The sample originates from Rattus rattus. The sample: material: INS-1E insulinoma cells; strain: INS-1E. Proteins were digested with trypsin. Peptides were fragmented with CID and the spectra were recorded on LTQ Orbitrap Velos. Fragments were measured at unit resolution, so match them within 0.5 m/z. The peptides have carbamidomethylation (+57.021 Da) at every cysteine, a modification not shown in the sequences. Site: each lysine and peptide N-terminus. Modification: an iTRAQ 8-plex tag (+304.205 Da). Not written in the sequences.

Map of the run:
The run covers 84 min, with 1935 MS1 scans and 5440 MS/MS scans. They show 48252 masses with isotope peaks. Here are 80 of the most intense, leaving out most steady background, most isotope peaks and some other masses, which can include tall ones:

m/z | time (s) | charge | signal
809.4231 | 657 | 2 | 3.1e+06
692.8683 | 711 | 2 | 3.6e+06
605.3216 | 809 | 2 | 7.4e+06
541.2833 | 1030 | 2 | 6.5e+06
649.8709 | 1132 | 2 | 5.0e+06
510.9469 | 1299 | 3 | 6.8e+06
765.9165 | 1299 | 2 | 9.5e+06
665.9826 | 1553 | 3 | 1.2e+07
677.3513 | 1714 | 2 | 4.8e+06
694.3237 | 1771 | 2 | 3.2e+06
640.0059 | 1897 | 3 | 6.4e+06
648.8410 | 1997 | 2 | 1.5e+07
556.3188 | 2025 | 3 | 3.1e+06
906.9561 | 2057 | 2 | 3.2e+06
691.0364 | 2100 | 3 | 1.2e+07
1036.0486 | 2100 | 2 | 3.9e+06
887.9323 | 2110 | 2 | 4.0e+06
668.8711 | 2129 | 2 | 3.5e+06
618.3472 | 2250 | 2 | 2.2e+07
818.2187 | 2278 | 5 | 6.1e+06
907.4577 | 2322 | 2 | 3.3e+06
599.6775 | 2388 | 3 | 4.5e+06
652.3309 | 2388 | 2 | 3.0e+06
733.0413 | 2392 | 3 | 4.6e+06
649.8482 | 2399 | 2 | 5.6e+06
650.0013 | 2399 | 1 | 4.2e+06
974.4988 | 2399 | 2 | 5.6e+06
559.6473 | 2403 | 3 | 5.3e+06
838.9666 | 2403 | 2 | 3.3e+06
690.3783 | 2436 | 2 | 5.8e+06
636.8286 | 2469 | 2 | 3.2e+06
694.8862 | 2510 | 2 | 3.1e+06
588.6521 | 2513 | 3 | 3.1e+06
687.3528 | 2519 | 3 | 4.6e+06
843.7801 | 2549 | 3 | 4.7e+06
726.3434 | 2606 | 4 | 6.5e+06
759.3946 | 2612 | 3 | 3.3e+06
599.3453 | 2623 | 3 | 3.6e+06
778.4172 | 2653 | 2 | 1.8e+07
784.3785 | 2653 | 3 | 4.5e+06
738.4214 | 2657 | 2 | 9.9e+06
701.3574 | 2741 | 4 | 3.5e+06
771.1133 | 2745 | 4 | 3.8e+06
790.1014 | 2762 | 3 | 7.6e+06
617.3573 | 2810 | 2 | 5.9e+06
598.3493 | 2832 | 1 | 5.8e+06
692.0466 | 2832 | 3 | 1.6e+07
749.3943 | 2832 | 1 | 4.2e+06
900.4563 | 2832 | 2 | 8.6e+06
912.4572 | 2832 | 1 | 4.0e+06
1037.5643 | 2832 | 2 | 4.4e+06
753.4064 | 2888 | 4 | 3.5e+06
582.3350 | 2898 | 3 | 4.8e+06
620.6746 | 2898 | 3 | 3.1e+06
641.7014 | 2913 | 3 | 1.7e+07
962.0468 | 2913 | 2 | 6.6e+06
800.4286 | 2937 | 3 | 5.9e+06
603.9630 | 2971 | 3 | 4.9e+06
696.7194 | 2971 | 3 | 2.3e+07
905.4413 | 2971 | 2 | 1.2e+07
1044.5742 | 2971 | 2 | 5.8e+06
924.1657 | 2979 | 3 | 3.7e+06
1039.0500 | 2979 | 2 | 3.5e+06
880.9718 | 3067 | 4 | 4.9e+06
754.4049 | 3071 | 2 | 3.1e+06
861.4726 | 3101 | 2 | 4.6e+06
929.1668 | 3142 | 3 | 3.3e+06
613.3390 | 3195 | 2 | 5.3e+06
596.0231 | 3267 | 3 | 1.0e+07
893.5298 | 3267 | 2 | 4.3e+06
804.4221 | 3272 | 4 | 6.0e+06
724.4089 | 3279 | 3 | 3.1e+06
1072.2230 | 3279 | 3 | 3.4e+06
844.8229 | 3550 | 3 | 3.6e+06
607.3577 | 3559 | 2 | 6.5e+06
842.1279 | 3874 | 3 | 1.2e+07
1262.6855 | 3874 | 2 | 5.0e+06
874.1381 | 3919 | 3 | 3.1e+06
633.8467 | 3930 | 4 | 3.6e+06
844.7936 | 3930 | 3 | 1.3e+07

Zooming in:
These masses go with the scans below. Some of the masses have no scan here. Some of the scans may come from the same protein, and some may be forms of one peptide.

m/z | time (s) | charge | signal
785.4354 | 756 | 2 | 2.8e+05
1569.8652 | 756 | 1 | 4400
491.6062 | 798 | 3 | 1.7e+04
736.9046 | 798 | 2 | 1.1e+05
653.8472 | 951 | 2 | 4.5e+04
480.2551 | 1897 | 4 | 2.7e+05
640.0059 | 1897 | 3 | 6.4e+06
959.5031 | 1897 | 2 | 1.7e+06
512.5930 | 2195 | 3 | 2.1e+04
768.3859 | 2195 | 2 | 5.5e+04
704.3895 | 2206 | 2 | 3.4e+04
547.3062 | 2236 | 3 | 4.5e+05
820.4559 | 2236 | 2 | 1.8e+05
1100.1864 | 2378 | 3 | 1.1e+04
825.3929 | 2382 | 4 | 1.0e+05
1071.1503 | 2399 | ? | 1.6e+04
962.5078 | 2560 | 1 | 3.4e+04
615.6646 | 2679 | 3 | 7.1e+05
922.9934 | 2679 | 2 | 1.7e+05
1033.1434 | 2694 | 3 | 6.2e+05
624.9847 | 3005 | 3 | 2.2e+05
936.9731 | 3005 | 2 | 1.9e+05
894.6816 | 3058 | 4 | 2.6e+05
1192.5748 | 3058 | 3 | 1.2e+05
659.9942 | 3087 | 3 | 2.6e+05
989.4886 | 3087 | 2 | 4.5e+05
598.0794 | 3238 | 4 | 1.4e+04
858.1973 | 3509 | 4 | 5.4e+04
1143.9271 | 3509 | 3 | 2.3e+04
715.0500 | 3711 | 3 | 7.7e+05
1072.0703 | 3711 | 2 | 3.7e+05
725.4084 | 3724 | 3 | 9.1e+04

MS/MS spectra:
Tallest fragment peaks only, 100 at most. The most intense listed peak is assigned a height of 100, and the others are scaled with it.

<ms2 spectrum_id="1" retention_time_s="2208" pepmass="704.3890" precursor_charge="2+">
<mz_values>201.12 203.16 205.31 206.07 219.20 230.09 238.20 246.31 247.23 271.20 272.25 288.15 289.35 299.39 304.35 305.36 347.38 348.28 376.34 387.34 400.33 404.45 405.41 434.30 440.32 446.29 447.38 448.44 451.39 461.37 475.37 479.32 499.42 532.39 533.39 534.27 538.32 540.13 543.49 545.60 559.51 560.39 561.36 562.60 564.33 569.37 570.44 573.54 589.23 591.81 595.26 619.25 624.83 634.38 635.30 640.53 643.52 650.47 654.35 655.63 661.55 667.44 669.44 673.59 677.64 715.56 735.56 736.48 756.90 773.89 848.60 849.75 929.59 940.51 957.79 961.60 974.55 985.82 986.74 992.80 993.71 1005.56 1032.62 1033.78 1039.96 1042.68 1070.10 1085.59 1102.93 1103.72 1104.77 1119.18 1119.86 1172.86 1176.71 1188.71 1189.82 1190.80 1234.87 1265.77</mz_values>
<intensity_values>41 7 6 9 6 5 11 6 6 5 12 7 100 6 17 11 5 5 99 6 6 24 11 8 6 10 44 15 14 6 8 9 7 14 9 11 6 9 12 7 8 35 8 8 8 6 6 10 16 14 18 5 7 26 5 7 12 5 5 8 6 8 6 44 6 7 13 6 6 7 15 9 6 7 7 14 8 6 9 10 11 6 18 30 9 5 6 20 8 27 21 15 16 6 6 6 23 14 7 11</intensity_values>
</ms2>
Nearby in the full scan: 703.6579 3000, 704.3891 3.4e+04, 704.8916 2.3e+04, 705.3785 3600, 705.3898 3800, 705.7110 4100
Interpretation: AALITTEN[Deamidated]GGR
Conf.: 0.99
Source protein: Nesprin-2 (Syne2, A0A8I5ZNW6, Rattus norvegicus)
Marked peaks:
m/z 271.20: y3-H2O+
m/z 272.25: y3-NH3+
m/z 289.35: y3+
m/z 376.34: b1+
m/z 387.34: y4-NH3+
m/z 404.45: y4+
m/z 447.38: b2+
m/z 448.44: b2+ M+1
m/z 532.39: a3+
m/z 560.39: b3+
m/z 561.36: b3+ M+1
m/z 634.38: y6+
m/z 635.30: y6+ M+1
m/z 655.63: b4-H2O+
m/z 673.59: b4+
m/z 735.56: y7+
m/z 736.48: y7+ M+1
m/z 848.60: y8+
m/z 849.75: y8+ M+1
m/z 961.60: y9+
m/z 986.74: b7-H2O+
m/z 1032.62: y10+
m/z 1119.86: b8+
m/z 1176.71: b9+

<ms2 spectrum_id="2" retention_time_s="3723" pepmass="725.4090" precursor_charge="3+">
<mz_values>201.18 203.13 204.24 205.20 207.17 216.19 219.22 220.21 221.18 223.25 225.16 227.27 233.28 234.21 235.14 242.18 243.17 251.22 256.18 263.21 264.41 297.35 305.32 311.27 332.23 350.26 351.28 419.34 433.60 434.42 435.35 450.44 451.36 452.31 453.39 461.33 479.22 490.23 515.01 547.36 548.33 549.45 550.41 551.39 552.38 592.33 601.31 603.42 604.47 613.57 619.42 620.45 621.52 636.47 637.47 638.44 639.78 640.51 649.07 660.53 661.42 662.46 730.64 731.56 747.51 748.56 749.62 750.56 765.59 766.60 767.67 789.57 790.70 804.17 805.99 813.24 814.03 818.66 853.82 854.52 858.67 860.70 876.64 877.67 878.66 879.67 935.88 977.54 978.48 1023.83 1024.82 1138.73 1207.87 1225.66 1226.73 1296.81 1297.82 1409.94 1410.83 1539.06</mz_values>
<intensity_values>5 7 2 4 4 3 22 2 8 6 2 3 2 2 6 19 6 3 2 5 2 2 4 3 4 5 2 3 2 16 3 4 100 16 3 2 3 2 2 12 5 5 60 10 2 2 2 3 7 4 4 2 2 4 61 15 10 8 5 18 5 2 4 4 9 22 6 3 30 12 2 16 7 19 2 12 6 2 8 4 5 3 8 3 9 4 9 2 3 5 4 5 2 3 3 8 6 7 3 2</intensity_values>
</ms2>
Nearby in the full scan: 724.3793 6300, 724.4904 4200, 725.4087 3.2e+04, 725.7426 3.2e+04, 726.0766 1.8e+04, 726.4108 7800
Interpretation: ELLESFDSALQSVK
Conf.: 0.99
Source protein: E3 SUMO-protein ligase RanBP2 (Ranbp2, A0A8I5YC36, Rattus norvegicus)
Marked peaks:
m/z 434.42: b1+ or y1-NH3+
m/z 451.36: y1+
m/z 452.31: y1+ M+1
m/z 547.36: b2+
m/z 548.33: b2+ M+1
m/z 550.41: y2+
m/z 551.39: y2+ M+1
m/z 613.57: b8++
m/z 637.47: y3+
m/z 638.44: y3+ M+1
m/z 639.78: b9-H2O++
m/z 649.07: b9++
m/z 660.53: b3+
m/z 661.42: b3+ M+1
m/z 747.51: y4-H2O+
m/z 748.56: y4-NH3+
m/z 749.62: y4-NH3+ M+1
m/z 765.59: y4+
m/z 766.60: y4+ M+1
m/z 789.57: b4+
m/z 790.70: b4+ M+1
m/z 804.17: b12-H2O++
m/z 813.24: b12++
m/z 858.67: b5-H2O+
m/z 860.70: y5-H2O+
m/z 876.64: b5+
m/z 877.67: b5+ M+1
m/z 878.66: y5+
m/z 879.67: y5+ M+1
m/z 1138.73: b7+
m/z 1225.66: b8+
m/z 1226.73: b8+ M+1
m/z 1296.81: b9+
m/z 1297.82: b9+ M+1
m/z 1409.94: b10+
m/z 1410.83: b10+ M+1

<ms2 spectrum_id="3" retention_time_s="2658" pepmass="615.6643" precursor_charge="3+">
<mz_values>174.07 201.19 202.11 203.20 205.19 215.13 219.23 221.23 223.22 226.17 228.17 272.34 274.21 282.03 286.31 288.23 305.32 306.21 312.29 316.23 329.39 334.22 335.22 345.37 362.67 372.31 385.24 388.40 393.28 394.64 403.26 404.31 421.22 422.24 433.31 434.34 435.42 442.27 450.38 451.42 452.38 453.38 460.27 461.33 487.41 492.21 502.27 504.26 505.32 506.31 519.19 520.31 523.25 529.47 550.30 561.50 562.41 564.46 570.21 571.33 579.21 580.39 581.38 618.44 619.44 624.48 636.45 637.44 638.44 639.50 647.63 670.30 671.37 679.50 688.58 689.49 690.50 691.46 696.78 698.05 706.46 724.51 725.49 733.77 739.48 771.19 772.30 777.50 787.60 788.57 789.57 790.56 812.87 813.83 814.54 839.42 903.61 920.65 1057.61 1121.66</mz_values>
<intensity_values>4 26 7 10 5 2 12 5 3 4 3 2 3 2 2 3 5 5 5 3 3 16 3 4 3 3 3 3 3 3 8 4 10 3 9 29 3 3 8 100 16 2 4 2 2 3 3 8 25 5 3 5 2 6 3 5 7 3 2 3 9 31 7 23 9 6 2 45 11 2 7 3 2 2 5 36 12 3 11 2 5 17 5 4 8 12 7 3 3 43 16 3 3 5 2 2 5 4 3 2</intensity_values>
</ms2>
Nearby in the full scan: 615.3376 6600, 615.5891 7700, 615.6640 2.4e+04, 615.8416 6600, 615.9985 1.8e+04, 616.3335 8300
Interpretation: EALAVDW[Dioxidation]SGEK
Conf.: 0.90
Source protein: SUMO-activating enzyme subunit 1 (Sae1, Q6AXQ0, Rattus norvegicus)
Marked peaks:
m/z 433.31: y1-H2O+
m/z 434.34: b1+
m/z 435.42: b1+ M+1
m/z 451.42: y1+
m/z 505.32: b2+
m/z 506.31: b2+ M+1
m/z 562.41: y2-H2O+
m/z 579.21: y7++
m/z 580.39: y2+
m/z 581.38: y2+ M+1
m/z 618.44: b3+
m/z 637.44: y3+
m/z 638.44: y3+ M+1
m/z 689.49: b4+
m/z 690.50: b4+ M+1
m/z 724.51: y4+
m/z 725.49: y4+ M+1
m/z 788.57: b5+
m/z 789.57: b5+ M+1
m/z 903.61: b6+
m/z 1057.61: y6+
m/z 1121.66: b7+

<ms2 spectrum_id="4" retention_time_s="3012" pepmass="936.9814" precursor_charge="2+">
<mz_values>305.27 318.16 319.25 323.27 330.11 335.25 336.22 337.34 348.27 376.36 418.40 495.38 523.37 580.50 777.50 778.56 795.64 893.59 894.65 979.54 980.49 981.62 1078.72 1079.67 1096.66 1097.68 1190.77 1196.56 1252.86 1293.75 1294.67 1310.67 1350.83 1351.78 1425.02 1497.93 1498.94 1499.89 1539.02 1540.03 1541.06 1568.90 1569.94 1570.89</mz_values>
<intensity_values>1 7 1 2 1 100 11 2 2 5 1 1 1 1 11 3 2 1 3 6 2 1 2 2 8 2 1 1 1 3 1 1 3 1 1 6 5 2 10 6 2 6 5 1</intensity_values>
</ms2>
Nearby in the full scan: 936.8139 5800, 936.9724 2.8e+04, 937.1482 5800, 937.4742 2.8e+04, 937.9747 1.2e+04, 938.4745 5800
Interpretation: AFGSQVSDTLLDCR
Conf.: 0.90
Source protein: Dynactin subunit 1 (Dctn1, P28023, Rattus norvegicus)
Marked peaks:
m/z 318.16: y2-NH3+
m/z 335.25: y2+
m/z 376.36: b1+
m/z 580.50: b3+
m/z 777.50: y6+ or b5-H2O+
m/z 795.64: b5+
m/z 894.65: b6+
m/z 979.54: y8+
m/z 980.49: y8+ M+1
m/z 1079.67: b8-NH3+
m/z 1096.66: b8+
m/z 1097.68: b8+ M+1
m/z 1350.83: y12+
m/z 1351.78: y12+ M+1
m/z 1497.93: y13+
m/z 1498.94: y13+ M+1
m/z 1539.02: b12+
m/z 1540.03: b12+ M+1

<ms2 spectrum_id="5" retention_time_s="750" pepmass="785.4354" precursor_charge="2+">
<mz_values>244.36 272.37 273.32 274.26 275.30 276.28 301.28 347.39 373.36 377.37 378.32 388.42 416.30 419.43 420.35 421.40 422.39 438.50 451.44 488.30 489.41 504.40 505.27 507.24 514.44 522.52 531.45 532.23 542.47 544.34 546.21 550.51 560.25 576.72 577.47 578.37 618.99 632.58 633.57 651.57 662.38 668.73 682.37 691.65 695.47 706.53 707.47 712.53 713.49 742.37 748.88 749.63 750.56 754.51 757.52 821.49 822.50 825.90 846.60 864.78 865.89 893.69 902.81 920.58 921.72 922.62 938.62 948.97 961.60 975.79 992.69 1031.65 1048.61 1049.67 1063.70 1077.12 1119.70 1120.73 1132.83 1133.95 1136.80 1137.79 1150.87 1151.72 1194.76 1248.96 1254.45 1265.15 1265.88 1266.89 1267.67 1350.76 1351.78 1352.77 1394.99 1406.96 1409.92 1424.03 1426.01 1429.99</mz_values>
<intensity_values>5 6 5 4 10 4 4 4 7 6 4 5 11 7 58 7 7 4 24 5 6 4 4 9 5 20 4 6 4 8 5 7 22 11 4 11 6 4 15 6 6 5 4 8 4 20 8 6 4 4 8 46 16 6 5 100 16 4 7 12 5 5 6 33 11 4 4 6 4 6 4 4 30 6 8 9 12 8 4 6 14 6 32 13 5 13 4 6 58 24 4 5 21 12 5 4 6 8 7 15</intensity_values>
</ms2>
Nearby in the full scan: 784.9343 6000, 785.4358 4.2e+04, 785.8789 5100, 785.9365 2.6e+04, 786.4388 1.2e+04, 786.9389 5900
Interpretation: DSAQDVQAK
Conf.: 0.99
Source protein: Protein flightless-1 homolog (Flii, Q5RKI5, Rattus norvegicus)
Marked peaks:
m/z 420.35: b1+
m/z 421.40: b1+ M+1
m/z 451.44: y1+
m/z 489.41: b2-H2O+
m/z 522.52: y2+
m/z 550.51: a3+
m/z 578.37: b3+
m/z 632.58: y3-H2O+
m/z 633.57: y3-NH3+
m/z 706.53: b4+
m/z 707.47: b4+ M+1
m/z 749.63: y4+
m/z 750.56: y4+ M+1
m/z 821.49: b5+
m/z 822.50: b5+ M+1
m/z 846.60: y5-H2O+
m/z 864.78: y5+
m/z 865.89: y5+ M+1
m/z 920.58: b6+
m/z 921.72: b6+ M+1
m/z 992.69: y6+
m/z 1031.65: b7-NH3+
m/z 1048.61: b7+
m/z 1049.67: b7+ M+1
m/z 1063.70: y7+
m/z 1119.70: b8+
m/z 1120.73: b8+ M+1
m/z 1132.83: y8-H2O+
m/z 1150.87: y8+
m/z 1151.72: y8+ M+1

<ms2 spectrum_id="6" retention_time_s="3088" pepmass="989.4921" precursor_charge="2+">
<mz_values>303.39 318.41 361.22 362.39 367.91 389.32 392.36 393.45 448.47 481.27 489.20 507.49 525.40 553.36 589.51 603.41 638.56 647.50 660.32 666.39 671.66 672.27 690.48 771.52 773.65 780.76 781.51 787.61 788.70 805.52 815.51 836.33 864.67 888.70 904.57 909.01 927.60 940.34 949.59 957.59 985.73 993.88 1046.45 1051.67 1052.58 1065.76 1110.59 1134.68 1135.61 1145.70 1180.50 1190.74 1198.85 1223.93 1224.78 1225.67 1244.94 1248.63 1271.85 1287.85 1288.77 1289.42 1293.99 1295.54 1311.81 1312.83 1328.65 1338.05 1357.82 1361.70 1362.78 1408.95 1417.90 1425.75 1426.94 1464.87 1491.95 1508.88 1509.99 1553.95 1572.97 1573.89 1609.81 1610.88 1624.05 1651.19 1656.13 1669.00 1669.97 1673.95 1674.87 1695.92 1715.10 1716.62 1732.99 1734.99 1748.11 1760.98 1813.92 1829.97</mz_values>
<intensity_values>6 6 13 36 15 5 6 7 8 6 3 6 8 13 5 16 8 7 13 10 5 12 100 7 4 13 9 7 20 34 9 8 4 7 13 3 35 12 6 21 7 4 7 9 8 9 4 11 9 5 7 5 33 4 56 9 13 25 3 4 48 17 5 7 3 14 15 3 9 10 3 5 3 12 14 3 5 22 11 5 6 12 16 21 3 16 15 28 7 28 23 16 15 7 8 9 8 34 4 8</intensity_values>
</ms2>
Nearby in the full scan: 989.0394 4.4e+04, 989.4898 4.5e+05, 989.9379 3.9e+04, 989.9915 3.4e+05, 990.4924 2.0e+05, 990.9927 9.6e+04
Interpretation: TFLNM[Oxidation]FVDSNQDAR
Conf.: 0.90
Source protein: Mediator of RNA polymerase II transcription subunit 14 (Med14, D4A020, Rattus norvegicus)
Marked peaks:
m/z 361.22: y3+
m/z 525.40: a2+
m/z 553.36: b2+
m/z 603.41: y5+
m/z 638.56: a3+
m/z 666.39: b3+
m/z 690.48: y6+
m/z 780.76: b4+
m/z 805.52: y7+
m/z 904.57: y8+
m/z 927.60: b5+
m/z 1051.67: y9+
m/z 1198.85: y10+
m/z 1271.85: b8-NH3+
m/z 1288.77: b8+
m/z 1312.83: y11+
m/z 1357.82: b9-H2O+
m/z 1425.75: y12+
m/z 1572.97: y13+
m/z 1732.99: b12+

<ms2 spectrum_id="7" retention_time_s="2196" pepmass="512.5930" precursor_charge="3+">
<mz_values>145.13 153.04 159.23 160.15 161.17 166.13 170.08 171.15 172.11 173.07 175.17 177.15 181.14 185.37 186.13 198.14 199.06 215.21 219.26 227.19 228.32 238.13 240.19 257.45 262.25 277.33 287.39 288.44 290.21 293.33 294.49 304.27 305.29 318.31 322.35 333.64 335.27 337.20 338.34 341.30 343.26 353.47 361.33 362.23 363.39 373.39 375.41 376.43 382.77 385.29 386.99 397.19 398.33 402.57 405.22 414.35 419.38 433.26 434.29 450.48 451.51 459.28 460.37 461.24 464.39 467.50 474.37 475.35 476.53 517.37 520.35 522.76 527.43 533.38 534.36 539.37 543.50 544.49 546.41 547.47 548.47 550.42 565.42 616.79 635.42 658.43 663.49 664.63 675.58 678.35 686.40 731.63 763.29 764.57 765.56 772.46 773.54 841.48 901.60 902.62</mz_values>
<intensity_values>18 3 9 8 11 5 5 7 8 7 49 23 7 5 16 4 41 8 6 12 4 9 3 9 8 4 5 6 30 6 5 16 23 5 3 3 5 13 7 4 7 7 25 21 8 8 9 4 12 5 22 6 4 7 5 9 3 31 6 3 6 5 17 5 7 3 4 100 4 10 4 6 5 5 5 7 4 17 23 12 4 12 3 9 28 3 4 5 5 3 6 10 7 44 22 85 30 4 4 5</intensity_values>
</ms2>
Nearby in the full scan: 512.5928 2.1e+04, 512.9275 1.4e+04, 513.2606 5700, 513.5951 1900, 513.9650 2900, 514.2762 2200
Interpretation: GLCEPELEER
Conf.: 0.99
Source protein: NEDD4-binding protein 1 (N4bp1, D3ZT79, Rattus norvegicus)
Marked peaks:
m/z 175.17: y1+
m/z 304.27: y2+
m/z 382.77: b4++
m/z 386.99: y6++
m/z 433.26: y3+
m/z 434.29: y3+ M+1
m/z 475.35: b2+
m/z 476.53: b2+ M+1
m/z 546.41: y4+
m/z 616.79: b8++
m/z 635.42: b3+
m/z 764.57: b4+
m/z 765.56: b4+ M+1
m/z 772.46: y6+
m/z 773.54: y6+ M+1

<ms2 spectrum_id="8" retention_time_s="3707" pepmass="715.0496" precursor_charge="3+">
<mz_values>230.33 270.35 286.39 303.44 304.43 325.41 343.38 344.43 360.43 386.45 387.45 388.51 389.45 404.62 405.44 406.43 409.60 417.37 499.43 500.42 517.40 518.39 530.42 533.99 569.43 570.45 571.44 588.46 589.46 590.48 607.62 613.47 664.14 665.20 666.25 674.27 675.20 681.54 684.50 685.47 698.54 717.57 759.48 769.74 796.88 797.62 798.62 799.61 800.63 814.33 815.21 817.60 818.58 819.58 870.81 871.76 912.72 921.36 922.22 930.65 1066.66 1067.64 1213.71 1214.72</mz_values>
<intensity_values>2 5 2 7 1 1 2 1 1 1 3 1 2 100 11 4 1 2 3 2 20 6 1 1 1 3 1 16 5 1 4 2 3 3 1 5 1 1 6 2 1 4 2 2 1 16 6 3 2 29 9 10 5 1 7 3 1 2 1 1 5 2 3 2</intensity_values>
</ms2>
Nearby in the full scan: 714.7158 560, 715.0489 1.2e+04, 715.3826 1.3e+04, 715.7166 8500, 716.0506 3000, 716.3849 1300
Interpretation: TYDLPGDFLTQALTQR
Conf.: 0.99
Source protein: E3 UFM1-protein ligase 1 (Ufl1, B2GV24, Rattus norvegicus)
Marked peaks:
m/z 303.44: y2+
m/z 406.43: b1+
m/z 499.43: y4-H2O+
m/z 517.40: y4+
m/z 518.39: y4+ M+1
m/z 570.45: y5-H2O+
m/z 588.46: y5+
m/z 589.46: y5+ M+1
m/z 607.62: b8++
m/z 664.14: b9++
m/z 674.27: y12++
m/z 684.50: b3+
m/z 685.47: b3+ M+1
m/z 797.62: b4+
m/z 798.62: b4+ M+1
m/z 814.33: b12++
m/z 817.60: y7+
m/z 818.58: y7+ M+1
m/z 870.81: b13++
m/z 921.36: b14++
m/z 930.65: y8+
m/z 1066.66: b7+
m/z 1067.64: b7+ M+1
m/z 1213.71: b8+
m/z 1214.72: b8+ M+1

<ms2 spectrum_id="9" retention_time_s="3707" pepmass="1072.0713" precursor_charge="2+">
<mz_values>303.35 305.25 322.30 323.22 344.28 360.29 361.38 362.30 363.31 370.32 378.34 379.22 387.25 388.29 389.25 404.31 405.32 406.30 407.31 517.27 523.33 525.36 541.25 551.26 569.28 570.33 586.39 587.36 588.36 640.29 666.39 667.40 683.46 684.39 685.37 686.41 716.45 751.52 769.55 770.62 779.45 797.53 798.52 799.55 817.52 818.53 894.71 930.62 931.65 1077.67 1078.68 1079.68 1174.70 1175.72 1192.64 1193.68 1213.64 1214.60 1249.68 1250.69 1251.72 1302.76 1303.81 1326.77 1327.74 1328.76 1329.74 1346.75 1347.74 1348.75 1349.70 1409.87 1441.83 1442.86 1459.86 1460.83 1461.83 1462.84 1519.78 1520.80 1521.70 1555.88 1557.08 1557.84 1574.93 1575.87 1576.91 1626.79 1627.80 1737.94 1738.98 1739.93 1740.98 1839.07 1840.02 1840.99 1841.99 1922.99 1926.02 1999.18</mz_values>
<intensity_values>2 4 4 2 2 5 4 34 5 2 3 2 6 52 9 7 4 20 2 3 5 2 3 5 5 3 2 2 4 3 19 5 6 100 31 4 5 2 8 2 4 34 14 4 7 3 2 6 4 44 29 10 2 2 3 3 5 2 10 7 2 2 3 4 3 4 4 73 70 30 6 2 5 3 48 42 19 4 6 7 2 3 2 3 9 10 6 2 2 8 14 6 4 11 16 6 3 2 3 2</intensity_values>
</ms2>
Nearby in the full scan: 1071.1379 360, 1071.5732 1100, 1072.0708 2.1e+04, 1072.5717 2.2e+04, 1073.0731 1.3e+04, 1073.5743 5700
Same neutral mass as scan 8, in a different charge state and at about the same time. Shared peaks include scan 8's b3+, b4+, b8+, y2+, y4+, y5+, y7+ and y8+.
Interpretation: TYDLPGDFLTQALTQR
Conf.: 0.99
Source protein: E3 UFM1-protein ligase 1 (Ufl1, B2GV24, Rattus norvegicus)
Marked peaks:
m/z 303.35: y2+
m/z 378.34: a1+
m/z 387.25: y3-NH3+
m/z 404.31: y3+
m/z 406.30: b1+
m/z 407.31: b1+ M+1
m/z 517.27: y4+
m/z 569.28: b2+
m/z 588.36: y5+
m/z 666.39: b3-H2O+
m/z 684.39: b3+
m/z 685.37: b3+ M+1
m/z 716.45: y6+
m/z 769.55: a4+
m/z 779.45: b4-H2O+
m/z 797.53: b4+
m/z 798.52: b4+ M+1
m/z 817.52: y7+
m/z 818.53: y7+ M+1
m/z 930.62: y8+
m/z 931.65: y8+ M+1
m/z 1077.67: y9+
m/z 1078.68: y9+ M+1
m/z 1174.70: y10-H2O+
m/z 1192.64: y10+
m/z 1213.64: b8+
m/z 1214.60: b8+ M+1
m/z 1249.68: y11+
m/z 1250.69: y11+ M+1
m/z 1326.77: b9+
m/z 1327.74: b9+ M+1
m/z 1328.76: y12-H2O+
m/z 1329.74: y12-NH3+
m/z 1346.75: y12+
m/z 1347.74: y12+ M+1
m/z 1409.87: b10-H2O+
m/z 1441.83: y13-H2O+
m/z 1459.86: y13+
m/z 1460.83: y13+ M+1
m/z 1555.88: b11+
m/z 1557.08: b11+ M+1
m/z 1557.84: y14-NH3+
m/z 1574.93: y14+
m/z 1575.87: y14+ M+1
m/z 1626.79: b12+
m/z 1627.80: b12+ M+1
m/z 1737.94: y15+
m/z 1739.93: b13+
m/z 1740.98: b13+ M+1
m/z 1840.99: b14+
m/z 1841.99: b14+ M+1

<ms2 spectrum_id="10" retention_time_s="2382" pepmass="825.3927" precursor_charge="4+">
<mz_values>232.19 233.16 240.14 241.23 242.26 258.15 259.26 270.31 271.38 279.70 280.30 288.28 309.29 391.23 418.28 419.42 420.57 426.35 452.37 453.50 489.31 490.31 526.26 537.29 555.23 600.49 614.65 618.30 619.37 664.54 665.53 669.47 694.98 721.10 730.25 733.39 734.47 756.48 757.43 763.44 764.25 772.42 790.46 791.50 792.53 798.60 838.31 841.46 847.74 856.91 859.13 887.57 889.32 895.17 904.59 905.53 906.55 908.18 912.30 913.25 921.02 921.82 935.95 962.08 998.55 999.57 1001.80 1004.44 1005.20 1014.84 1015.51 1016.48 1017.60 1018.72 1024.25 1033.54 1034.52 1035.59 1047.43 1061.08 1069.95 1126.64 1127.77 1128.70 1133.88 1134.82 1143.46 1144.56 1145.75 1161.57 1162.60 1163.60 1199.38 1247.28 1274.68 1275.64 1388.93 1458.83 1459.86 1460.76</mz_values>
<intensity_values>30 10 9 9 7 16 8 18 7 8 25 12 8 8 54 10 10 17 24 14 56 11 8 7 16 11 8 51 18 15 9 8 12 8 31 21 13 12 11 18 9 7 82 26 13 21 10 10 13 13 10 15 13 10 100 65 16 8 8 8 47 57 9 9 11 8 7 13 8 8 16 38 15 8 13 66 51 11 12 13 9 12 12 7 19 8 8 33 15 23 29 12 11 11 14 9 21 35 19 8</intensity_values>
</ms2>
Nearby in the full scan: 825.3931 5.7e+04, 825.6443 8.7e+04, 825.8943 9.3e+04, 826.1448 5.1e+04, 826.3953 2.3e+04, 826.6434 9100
Interpretation: FPDREENPVHSVEPSIQENGDEAGEGR
Conf.: 0.99
Source protein: Vigilin (Hdlbp, Q9Z1A6, Rattus norvegicus)
Marked peaks:
m/z 232.19: y2+
m/z 418.28: y4+
m/z 419.42: y4+ M+1
m/z 452.37: b1+
m/z 489.31: y5+
m/z 490.31: y5+ M+1
m/z 614.65: b13+++
m/z 618.30: y6+
m/z 619.37: y6+ M+1
m/z 664.54: b3+
m/z 694.98: b9++
m/z 730.25: y14++
m/z 733.39: y7+
m/z 734.47: y7+ M+1
m/z 763.44: b10++
m/z 772.42: y8-H2O+
m/z 790.46: y8+
m/z 791.50: y8+ M+1
m/z 887.57: y17++
m/z 904.59: y9+
m/z 905.53: y9+ M+1
m/z 921.02: b13++
m/z 1015.51: y10-H2O+
m/z 1016.48: y10-NH3+
m/z 1017.60: y10-NH3+ M+1
m/z 1033.54: y10+
m/z 1034.52: y10+ M+1
m/z 1069.95: b16++
m/z 1133.88: b17++
m/z 1144.56: y11-NH3+
m/z 1145.75: y11-NH3+ M+1
m/z 1161.57: y11+
m/z 1274.68: y12+
m/z 1275.64: y12+ M+1
m/z 1388.93: b9+
m/z 1458.83: y14+
m/z 1459.86: y14+ M+1

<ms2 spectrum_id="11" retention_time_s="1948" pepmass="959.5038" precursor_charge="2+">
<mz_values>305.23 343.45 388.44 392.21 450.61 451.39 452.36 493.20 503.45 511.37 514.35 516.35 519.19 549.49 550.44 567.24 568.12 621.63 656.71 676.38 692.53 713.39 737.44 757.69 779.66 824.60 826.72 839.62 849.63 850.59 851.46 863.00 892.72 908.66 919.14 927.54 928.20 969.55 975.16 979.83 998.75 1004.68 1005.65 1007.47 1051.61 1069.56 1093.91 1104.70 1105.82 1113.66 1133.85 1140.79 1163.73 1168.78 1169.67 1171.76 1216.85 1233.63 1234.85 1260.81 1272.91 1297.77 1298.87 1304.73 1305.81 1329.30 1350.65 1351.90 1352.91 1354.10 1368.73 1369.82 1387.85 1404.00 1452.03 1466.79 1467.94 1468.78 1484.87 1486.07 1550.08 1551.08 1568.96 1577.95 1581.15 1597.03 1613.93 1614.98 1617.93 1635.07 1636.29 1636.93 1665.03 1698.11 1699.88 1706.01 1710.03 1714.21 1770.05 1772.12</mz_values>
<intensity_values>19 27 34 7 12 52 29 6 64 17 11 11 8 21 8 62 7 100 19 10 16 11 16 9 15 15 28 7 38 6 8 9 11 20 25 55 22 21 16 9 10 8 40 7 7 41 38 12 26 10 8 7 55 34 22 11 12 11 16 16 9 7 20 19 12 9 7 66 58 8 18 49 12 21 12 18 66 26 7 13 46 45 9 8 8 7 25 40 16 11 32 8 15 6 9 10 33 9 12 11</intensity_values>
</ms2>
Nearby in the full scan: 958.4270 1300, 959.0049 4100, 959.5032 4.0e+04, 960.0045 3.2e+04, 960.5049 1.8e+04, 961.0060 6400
Interpretation: M[Oxidation]DSTANEVEAVK
Conf.: 0.99
Source protein: Protein disulfide-isomerase (P4hb, P04785, Rattus norvegicus)
Marked peaks:
m/z 451.39: y1+
m/z 549.49: b2-H2O+
m/z 567.24: b2+
m/z 568.12: b2+ M+1
m/z 621.63: y3+
m/z 737.44: b4-H2O+
m/z 826.72: b5+
m/z 849.63: y5+
m/z 850.59: y5+ M+1
m/z 1051.61: b7-H2O+
m/z 1069.56: b7+
m/z 1140.79: a8+
m/z 1163.73: y8+
m/z 1168.78: b8+
m/z 1169.67: b8+ M+1
m/z 1297.77: b9+
m/z 1350.65: b10-H2O+
m/z 1351.90: y10+
m/z 1352.91: y10+ M+1
m/z 1368.73: b10+
m/z 1466.79: y11+
m/z 1467.94: b11+
m/z 1468.78: b11+ M+1

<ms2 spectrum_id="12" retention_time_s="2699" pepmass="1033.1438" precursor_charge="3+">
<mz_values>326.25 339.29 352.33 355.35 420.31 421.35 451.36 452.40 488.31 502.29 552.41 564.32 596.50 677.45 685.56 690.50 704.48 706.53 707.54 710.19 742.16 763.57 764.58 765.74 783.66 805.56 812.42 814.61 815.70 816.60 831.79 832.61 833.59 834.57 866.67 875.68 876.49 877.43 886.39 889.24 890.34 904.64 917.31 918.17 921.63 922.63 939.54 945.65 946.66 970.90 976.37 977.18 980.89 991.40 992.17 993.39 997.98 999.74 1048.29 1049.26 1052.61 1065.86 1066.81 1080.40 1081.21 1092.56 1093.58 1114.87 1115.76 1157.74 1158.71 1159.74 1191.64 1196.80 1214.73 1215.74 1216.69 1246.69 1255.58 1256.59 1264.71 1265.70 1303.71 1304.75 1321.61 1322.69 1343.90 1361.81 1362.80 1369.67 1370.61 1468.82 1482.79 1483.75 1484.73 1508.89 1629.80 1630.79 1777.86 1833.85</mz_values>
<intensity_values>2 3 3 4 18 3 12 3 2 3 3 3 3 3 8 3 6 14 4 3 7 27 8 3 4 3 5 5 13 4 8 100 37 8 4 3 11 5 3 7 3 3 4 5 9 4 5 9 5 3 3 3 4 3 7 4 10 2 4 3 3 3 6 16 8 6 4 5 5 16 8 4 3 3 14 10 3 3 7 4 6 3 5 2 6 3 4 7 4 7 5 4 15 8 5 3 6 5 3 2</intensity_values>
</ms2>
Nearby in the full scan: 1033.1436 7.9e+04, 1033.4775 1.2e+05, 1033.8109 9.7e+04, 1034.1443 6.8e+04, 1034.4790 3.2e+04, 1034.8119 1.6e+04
Interpretation: unidentified

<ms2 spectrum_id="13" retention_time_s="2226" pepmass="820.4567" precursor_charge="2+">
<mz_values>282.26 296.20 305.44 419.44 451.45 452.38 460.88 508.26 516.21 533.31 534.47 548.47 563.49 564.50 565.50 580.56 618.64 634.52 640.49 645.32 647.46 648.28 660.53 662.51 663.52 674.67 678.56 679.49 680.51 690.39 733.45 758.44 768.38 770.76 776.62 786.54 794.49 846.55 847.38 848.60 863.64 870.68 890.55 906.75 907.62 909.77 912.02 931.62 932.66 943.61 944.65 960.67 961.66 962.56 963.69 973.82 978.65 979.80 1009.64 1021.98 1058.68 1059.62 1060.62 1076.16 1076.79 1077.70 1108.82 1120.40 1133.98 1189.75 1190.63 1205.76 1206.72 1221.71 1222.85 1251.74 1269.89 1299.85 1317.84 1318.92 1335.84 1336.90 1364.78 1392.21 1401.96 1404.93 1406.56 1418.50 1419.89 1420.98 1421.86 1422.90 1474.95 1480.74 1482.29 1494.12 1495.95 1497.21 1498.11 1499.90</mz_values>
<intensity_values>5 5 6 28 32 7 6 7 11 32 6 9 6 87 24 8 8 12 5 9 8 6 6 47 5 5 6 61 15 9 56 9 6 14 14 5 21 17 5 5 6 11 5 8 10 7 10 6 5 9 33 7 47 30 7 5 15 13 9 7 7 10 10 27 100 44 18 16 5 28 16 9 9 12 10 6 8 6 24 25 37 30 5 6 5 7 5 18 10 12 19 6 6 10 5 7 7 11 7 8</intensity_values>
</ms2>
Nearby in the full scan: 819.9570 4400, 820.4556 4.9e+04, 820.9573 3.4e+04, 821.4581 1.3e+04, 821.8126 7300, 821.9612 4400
Interpretation: NNEALDDLK
Conf.: 0.99
Source protein: Endoplasmic reticulum junction formation protein lunapark (Lnpk, A6HMC2, Rattus norvegicus)
Marked peaks:
m/z 419.44: b1+
m/z 451.45: y1+
m/z 452.38: y1+ M+1
m/z 516.21: b2-NH3+
m/z 533.31: b2+
m/z 534.47: b2+ M+1
m/z 564.50: y2+
m/z 565.50: y2+ M+1
m/z 634.52: a3+
m/z 645.32: b3-NH3+
m/z 662.51: b3+
m/z 663.52: b3+ M+1
m/z 679.49: y3+
m/z 680.51: y3+ M+1
m/z 733.45: b4+
m/z 776.62: y4-H2O+
m/z 794.49: y4+
m/z 846.55: b5+
m/z 847.38: b5+ M+1
m/z 890.55: y5-NH3+
m/z 907.62: y5+
m/z 943.61: b6-H2O+
m/z 944.65: b6-NH3+
m/z 960.67: y6-H2O+
m/z 961.66: b6+
m/z 962.56: b6+ M+1
m/z 978.65: y6+
m/z 1058.68: b7-H2O+
m/z 1059.62: b7-NH3+
m/z 1076.79: b7+
m/z 1077.70: b7+ M+1
m/z 1189.75: b8+
m/z 1190.63: b8+ M+1
m/z 1221.71: y8+
m/z 1222.85: y8+ M+1

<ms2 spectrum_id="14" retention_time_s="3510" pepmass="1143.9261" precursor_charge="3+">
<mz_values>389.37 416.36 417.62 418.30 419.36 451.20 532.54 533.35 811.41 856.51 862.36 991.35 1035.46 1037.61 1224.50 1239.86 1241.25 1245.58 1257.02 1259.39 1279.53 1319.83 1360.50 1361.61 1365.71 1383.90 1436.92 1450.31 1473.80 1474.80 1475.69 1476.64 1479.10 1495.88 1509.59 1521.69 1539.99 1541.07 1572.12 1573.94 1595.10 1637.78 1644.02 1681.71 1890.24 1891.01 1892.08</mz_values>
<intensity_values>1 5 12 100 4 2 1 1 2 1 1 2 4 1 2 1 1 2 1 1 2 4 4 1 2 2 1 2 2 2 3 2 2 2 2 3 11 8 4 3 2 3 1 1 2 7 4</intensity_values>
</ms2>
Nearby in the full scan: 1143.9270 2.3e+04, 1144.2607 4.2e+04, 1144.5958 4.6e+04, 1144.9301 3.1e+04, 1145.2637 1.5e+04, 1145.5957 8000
Interpretation: LLPVEPCDLTEGFDPSVPPRTPQEYLR
Conf.: 0.90
Source protein: Gem-associated protein 2 (Gemin2, Q9QZP1, Rattus norvegicus)
Marked peaks:
m/z 418.30: b1+
m/z 419.36: b1+ M+1
m/z 451.20: y3+
m/z 1539.99: y13+
m/z 1541.07: y13+ M+1
m/z 1637.78: y14-NH3+
m/z 1891.01: b14+
m/z 1892.08: b14+ M+1

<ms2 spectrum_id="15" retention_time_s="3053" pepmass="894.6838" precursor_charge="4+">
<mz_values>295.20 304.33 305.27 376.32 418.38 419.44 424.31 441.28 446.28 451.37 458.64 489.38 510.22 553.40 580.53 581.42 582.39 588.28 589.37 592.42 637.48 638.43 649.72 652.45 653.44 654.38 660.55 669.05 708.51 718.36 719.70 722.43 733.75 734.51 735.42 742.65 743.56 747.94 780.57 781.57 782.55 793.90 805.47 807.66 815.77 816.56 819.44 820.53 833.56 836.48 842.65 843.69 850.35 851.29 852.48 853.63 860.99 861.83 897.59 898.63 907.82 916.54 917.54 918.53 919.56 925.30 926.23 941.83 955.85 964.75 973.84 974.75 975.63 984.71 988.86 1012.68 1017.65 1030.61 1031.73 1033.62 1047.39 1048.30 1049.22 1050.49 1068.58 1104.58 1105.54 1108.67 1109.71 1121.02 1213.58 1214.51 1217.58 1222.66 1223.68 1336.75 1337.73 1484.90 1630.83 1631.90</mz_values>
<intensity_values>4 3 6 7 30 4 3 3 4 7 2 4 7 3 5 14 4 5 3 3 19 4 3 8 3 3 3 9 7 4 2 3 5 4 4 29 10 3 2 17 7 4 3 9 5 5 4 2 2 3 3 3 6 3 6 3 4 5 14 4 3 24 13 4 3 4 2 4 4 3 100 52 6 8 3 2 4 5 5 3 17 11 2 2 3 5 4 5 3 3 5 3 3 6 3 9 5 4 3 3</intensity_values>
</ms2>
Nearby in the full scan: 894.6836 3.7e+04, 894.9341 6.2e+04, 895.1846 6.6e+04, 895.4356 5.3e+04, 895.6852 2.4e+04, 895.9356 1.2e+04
Interpretation: IYAEDPDNNFM[Oxidation]PGAGPLVHLSTPPPDM[Oxidation]STR
Conf.: 0.99
Source protein: Methylcrotonoyl-CoA carboxylase subunit alpha, mitochondrial (Mccc1, Q5I0C3, Rattus norvegicus)
Marked peaks:
m/z 418.38: b1+
m/z 419.44: b1+ M+1
m/z 510.22: y4+
m/z 553.40: a2+
m/z 581.42: b2+
m/z 582.39: b2+ M+1
m/z 652.45: b3+
m/z 653.44: b3+ M+1
m/z 669.05: b9++ or y12-H2O++
m/z 722.43: y6+
m/z 742.65: b10++
m/z 781.57: b4+
m/z 782.55: b4+ M+1
m/z 819.44: y7+
m/z 820.53: y7+ M+1
m/z 860.99: y16++
m/z 916.54: y8+
m/z 917.54: y8+ M+1
m/z 973.84: y19++
m/z 1017.65: y9+
m/z 1047.39: y20++
m/z 1104.58: y10+
m/z 1105.54: y10+ M+1
m/z 1108.67: b7+
m/z 1109.71: b7+ M+1
m/z 1217.58: y11+
m/z 1222.66: b8+
m/z 1223.68: b8+ M+1
m/z 1336.75: b9+
m/z 1630.83: b11+
m/z 1631.90: b11+ M+1

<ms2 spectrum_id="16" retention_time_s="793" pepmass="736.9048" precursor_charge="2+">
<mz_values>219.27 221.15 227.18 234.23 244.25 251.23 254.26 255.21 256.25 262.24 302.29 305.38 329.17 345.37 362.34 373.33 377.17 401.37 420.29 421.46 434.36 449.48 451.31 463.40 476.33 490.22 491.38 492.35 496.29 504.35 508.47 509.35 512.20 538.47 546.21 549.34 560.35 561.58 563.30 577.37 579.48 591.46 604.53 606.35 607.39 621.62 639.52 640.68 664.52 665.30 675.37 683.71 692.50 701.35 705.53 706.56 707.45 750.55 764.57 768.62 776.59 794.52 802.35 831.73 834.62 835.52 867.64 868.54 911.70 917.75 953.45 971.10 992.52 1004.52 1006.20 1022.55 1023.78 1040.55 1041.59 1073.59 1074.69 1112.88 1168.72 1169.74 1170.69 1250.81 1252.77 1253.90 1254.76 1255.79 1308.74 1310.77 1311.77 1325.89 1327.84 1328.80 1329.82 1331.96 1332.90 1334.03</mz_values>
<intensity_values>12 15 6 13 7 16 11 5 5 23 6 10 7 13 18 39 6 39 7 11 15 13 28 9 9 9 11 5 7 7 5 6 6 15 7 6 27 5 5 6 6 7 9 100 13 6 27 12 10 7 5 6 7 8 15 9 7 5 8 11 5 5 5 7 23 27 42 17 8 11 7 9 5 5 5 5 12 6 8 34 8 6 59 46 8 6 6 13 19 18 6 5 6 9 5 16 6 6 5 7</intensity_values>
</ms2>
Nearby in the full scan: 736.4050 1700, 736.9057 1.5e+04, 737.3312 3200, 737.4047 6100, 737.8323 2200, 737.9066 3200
Interpretation: GEDVETSK
Conf.: 0.99
Source protein: Endothelial differentiation-related factor 1 (Edf1, P69736, Rattus norvegicus)
Marked peaks:
m/z 362.34: b1+
m/z 434.36: y1-NH3+ or y5++
m/z 451.31: y1+
m/z 463.40: a2+
m/z 491.38: b2+
m/z 492.35: b2+ M+1
m/z 538.47: y2+
m/z 606.35: b3+
m/z 607.39: b3+ M+1
m/z 639.52: y3+
m/z 640.68: y3+ M+1
m/z 705.53: b4+
m/z 706.56: b4+ M+1
m/z 750.55: y4-H2O+
m/z 768.62: y4+
m/z 834.62: b5+
m/z 867.64: y5+
m/z 868.54: y5+ M+1
m/z 1004.52: b7-H2O+
m/z 1022.55: b7+

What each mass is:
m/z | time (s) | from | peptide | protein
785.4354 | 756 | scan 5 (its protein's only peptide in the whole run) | DSAQDVQAK | Flii (rests on one peptide)
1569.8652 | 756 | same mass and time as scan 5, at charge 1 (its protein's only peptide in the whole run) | DSAQDVQAK | Flii (rests on one peptide)
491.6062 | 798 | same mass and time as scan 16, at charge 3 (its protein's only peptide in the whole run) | GEDVETSK | Edf1 (rests on one peptide)
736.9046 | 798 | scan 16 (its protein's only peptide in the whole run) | GEDVETSK | Edf1 (rests on one peptide)
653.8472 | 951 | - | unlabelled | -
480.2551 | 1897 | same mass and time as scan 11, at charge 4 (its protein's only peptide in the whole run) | M[Oxidation]DSTANEVEAVK | P4hb (rests on one peptide)
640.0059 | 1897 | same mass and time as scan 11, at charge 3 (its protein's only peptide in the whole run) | M[Oxidation]DSTANEVEAVK | P4hb (rests on one peptide)
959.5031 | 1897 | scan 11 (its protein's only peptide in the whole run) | M[Oxidation]DSTANEVEAVK | P4hb (rests on one peptide)
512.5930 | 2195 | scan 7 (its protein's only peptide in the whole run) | GLCEPELEER | N4bp1 (rests on one peptide)
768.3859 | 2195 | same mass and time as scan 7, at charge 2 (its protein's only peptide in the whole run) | GLCEPELEER | N4bp1 (rests on one peptide)
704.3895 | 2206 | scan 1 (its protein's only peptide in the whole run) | AALITTEN[Deamidated]GGR | Syne2 (rests on one peptide)
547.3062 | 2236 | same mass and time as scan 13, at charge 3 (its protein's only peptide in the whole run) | NNEALDDLK | Lnpk (rests on one peptide)
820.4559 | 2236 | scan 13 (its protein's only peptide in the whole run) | NNEALDDLK | Lnpk (rests on one peptide)
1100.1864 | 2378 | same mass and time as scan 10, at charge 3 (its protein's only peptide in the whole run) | FPDREENPVHSVEPSIQENGDEAGEGR | Hdlbp (rests on one peptide)
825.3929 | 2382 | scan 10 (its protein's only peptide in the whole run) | FPDREENPVHSVEPSIQENGDEAGEGR | Hdlbp (rests on one peptide)
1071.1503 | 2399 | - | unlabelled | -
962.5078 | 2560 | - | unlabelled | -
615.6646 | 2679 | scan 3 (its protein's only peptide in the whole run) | EALAVDW[Dioxidation]SGEK | Sae1 (rests on one peptide)
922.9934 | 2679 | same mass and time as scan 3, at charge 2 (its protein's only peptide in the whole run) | EALAVDW[Dioxidation]SGEK | Sae1 (rests on one peptide)
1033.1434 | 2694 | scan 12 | unlabelled | -
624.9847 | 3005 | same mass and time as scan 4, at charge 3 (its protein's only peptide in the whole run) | AFGSQVSDTLLDCR | Dctn1 (rests on one peptide)
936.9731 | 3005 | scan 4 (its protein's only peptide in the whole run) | AFGSQVSDTLLDCR | Dctn1 (rests on one peptide)
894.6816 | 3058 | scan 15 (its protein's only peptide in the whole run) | IYAEDPDNNFM[Oxidation]PGAGPLVHLSTPPPDM[Oxidation]STR | Mccc1 (rests on one peptide)
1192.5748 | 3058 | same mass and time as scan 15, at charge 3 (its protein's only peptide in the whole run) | IYAEDPDNNFM[Oxidation]PGAGPLVHLSTPPPDM[Oxidation]STR | Mccc1 (rests on one peptide)
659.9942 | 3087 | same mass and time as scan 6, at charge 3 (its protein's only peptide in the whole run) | TFLNM[Oxidation]FVDSNQDAR | Med14 (rests on one peptide)
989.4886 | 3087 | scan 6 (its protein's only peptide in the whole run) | TFLNM[Oxidation]FVDSNQDAR | Med14 (rests on one peptide)
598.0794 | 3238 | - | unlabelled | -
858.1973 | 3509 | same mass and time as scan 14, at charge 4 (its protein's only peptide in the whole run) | LLPVEPCDLTEGFDPSVPPRTPQEYLR | Gemin2 (rests on one peptide)
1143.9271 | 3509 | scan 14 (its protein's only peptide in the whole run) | LLPVEPCDLTEGFDPSVPPRTPQEYLR | Gemin2 (rests on one peptide)
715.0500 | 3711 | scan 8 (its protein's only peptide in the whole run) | TYDLPGDFLTQALTQR | Ufl1 (rests on one peptide)
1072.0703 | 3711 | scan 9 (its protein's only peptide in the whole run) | TYDLPGDFLTQALTQR | Ufl1 (rests on one peptide)
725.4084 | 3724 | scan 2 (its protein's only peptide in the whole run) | ELLESFDSALQSVK | Ranbp2 (rests on one peptide)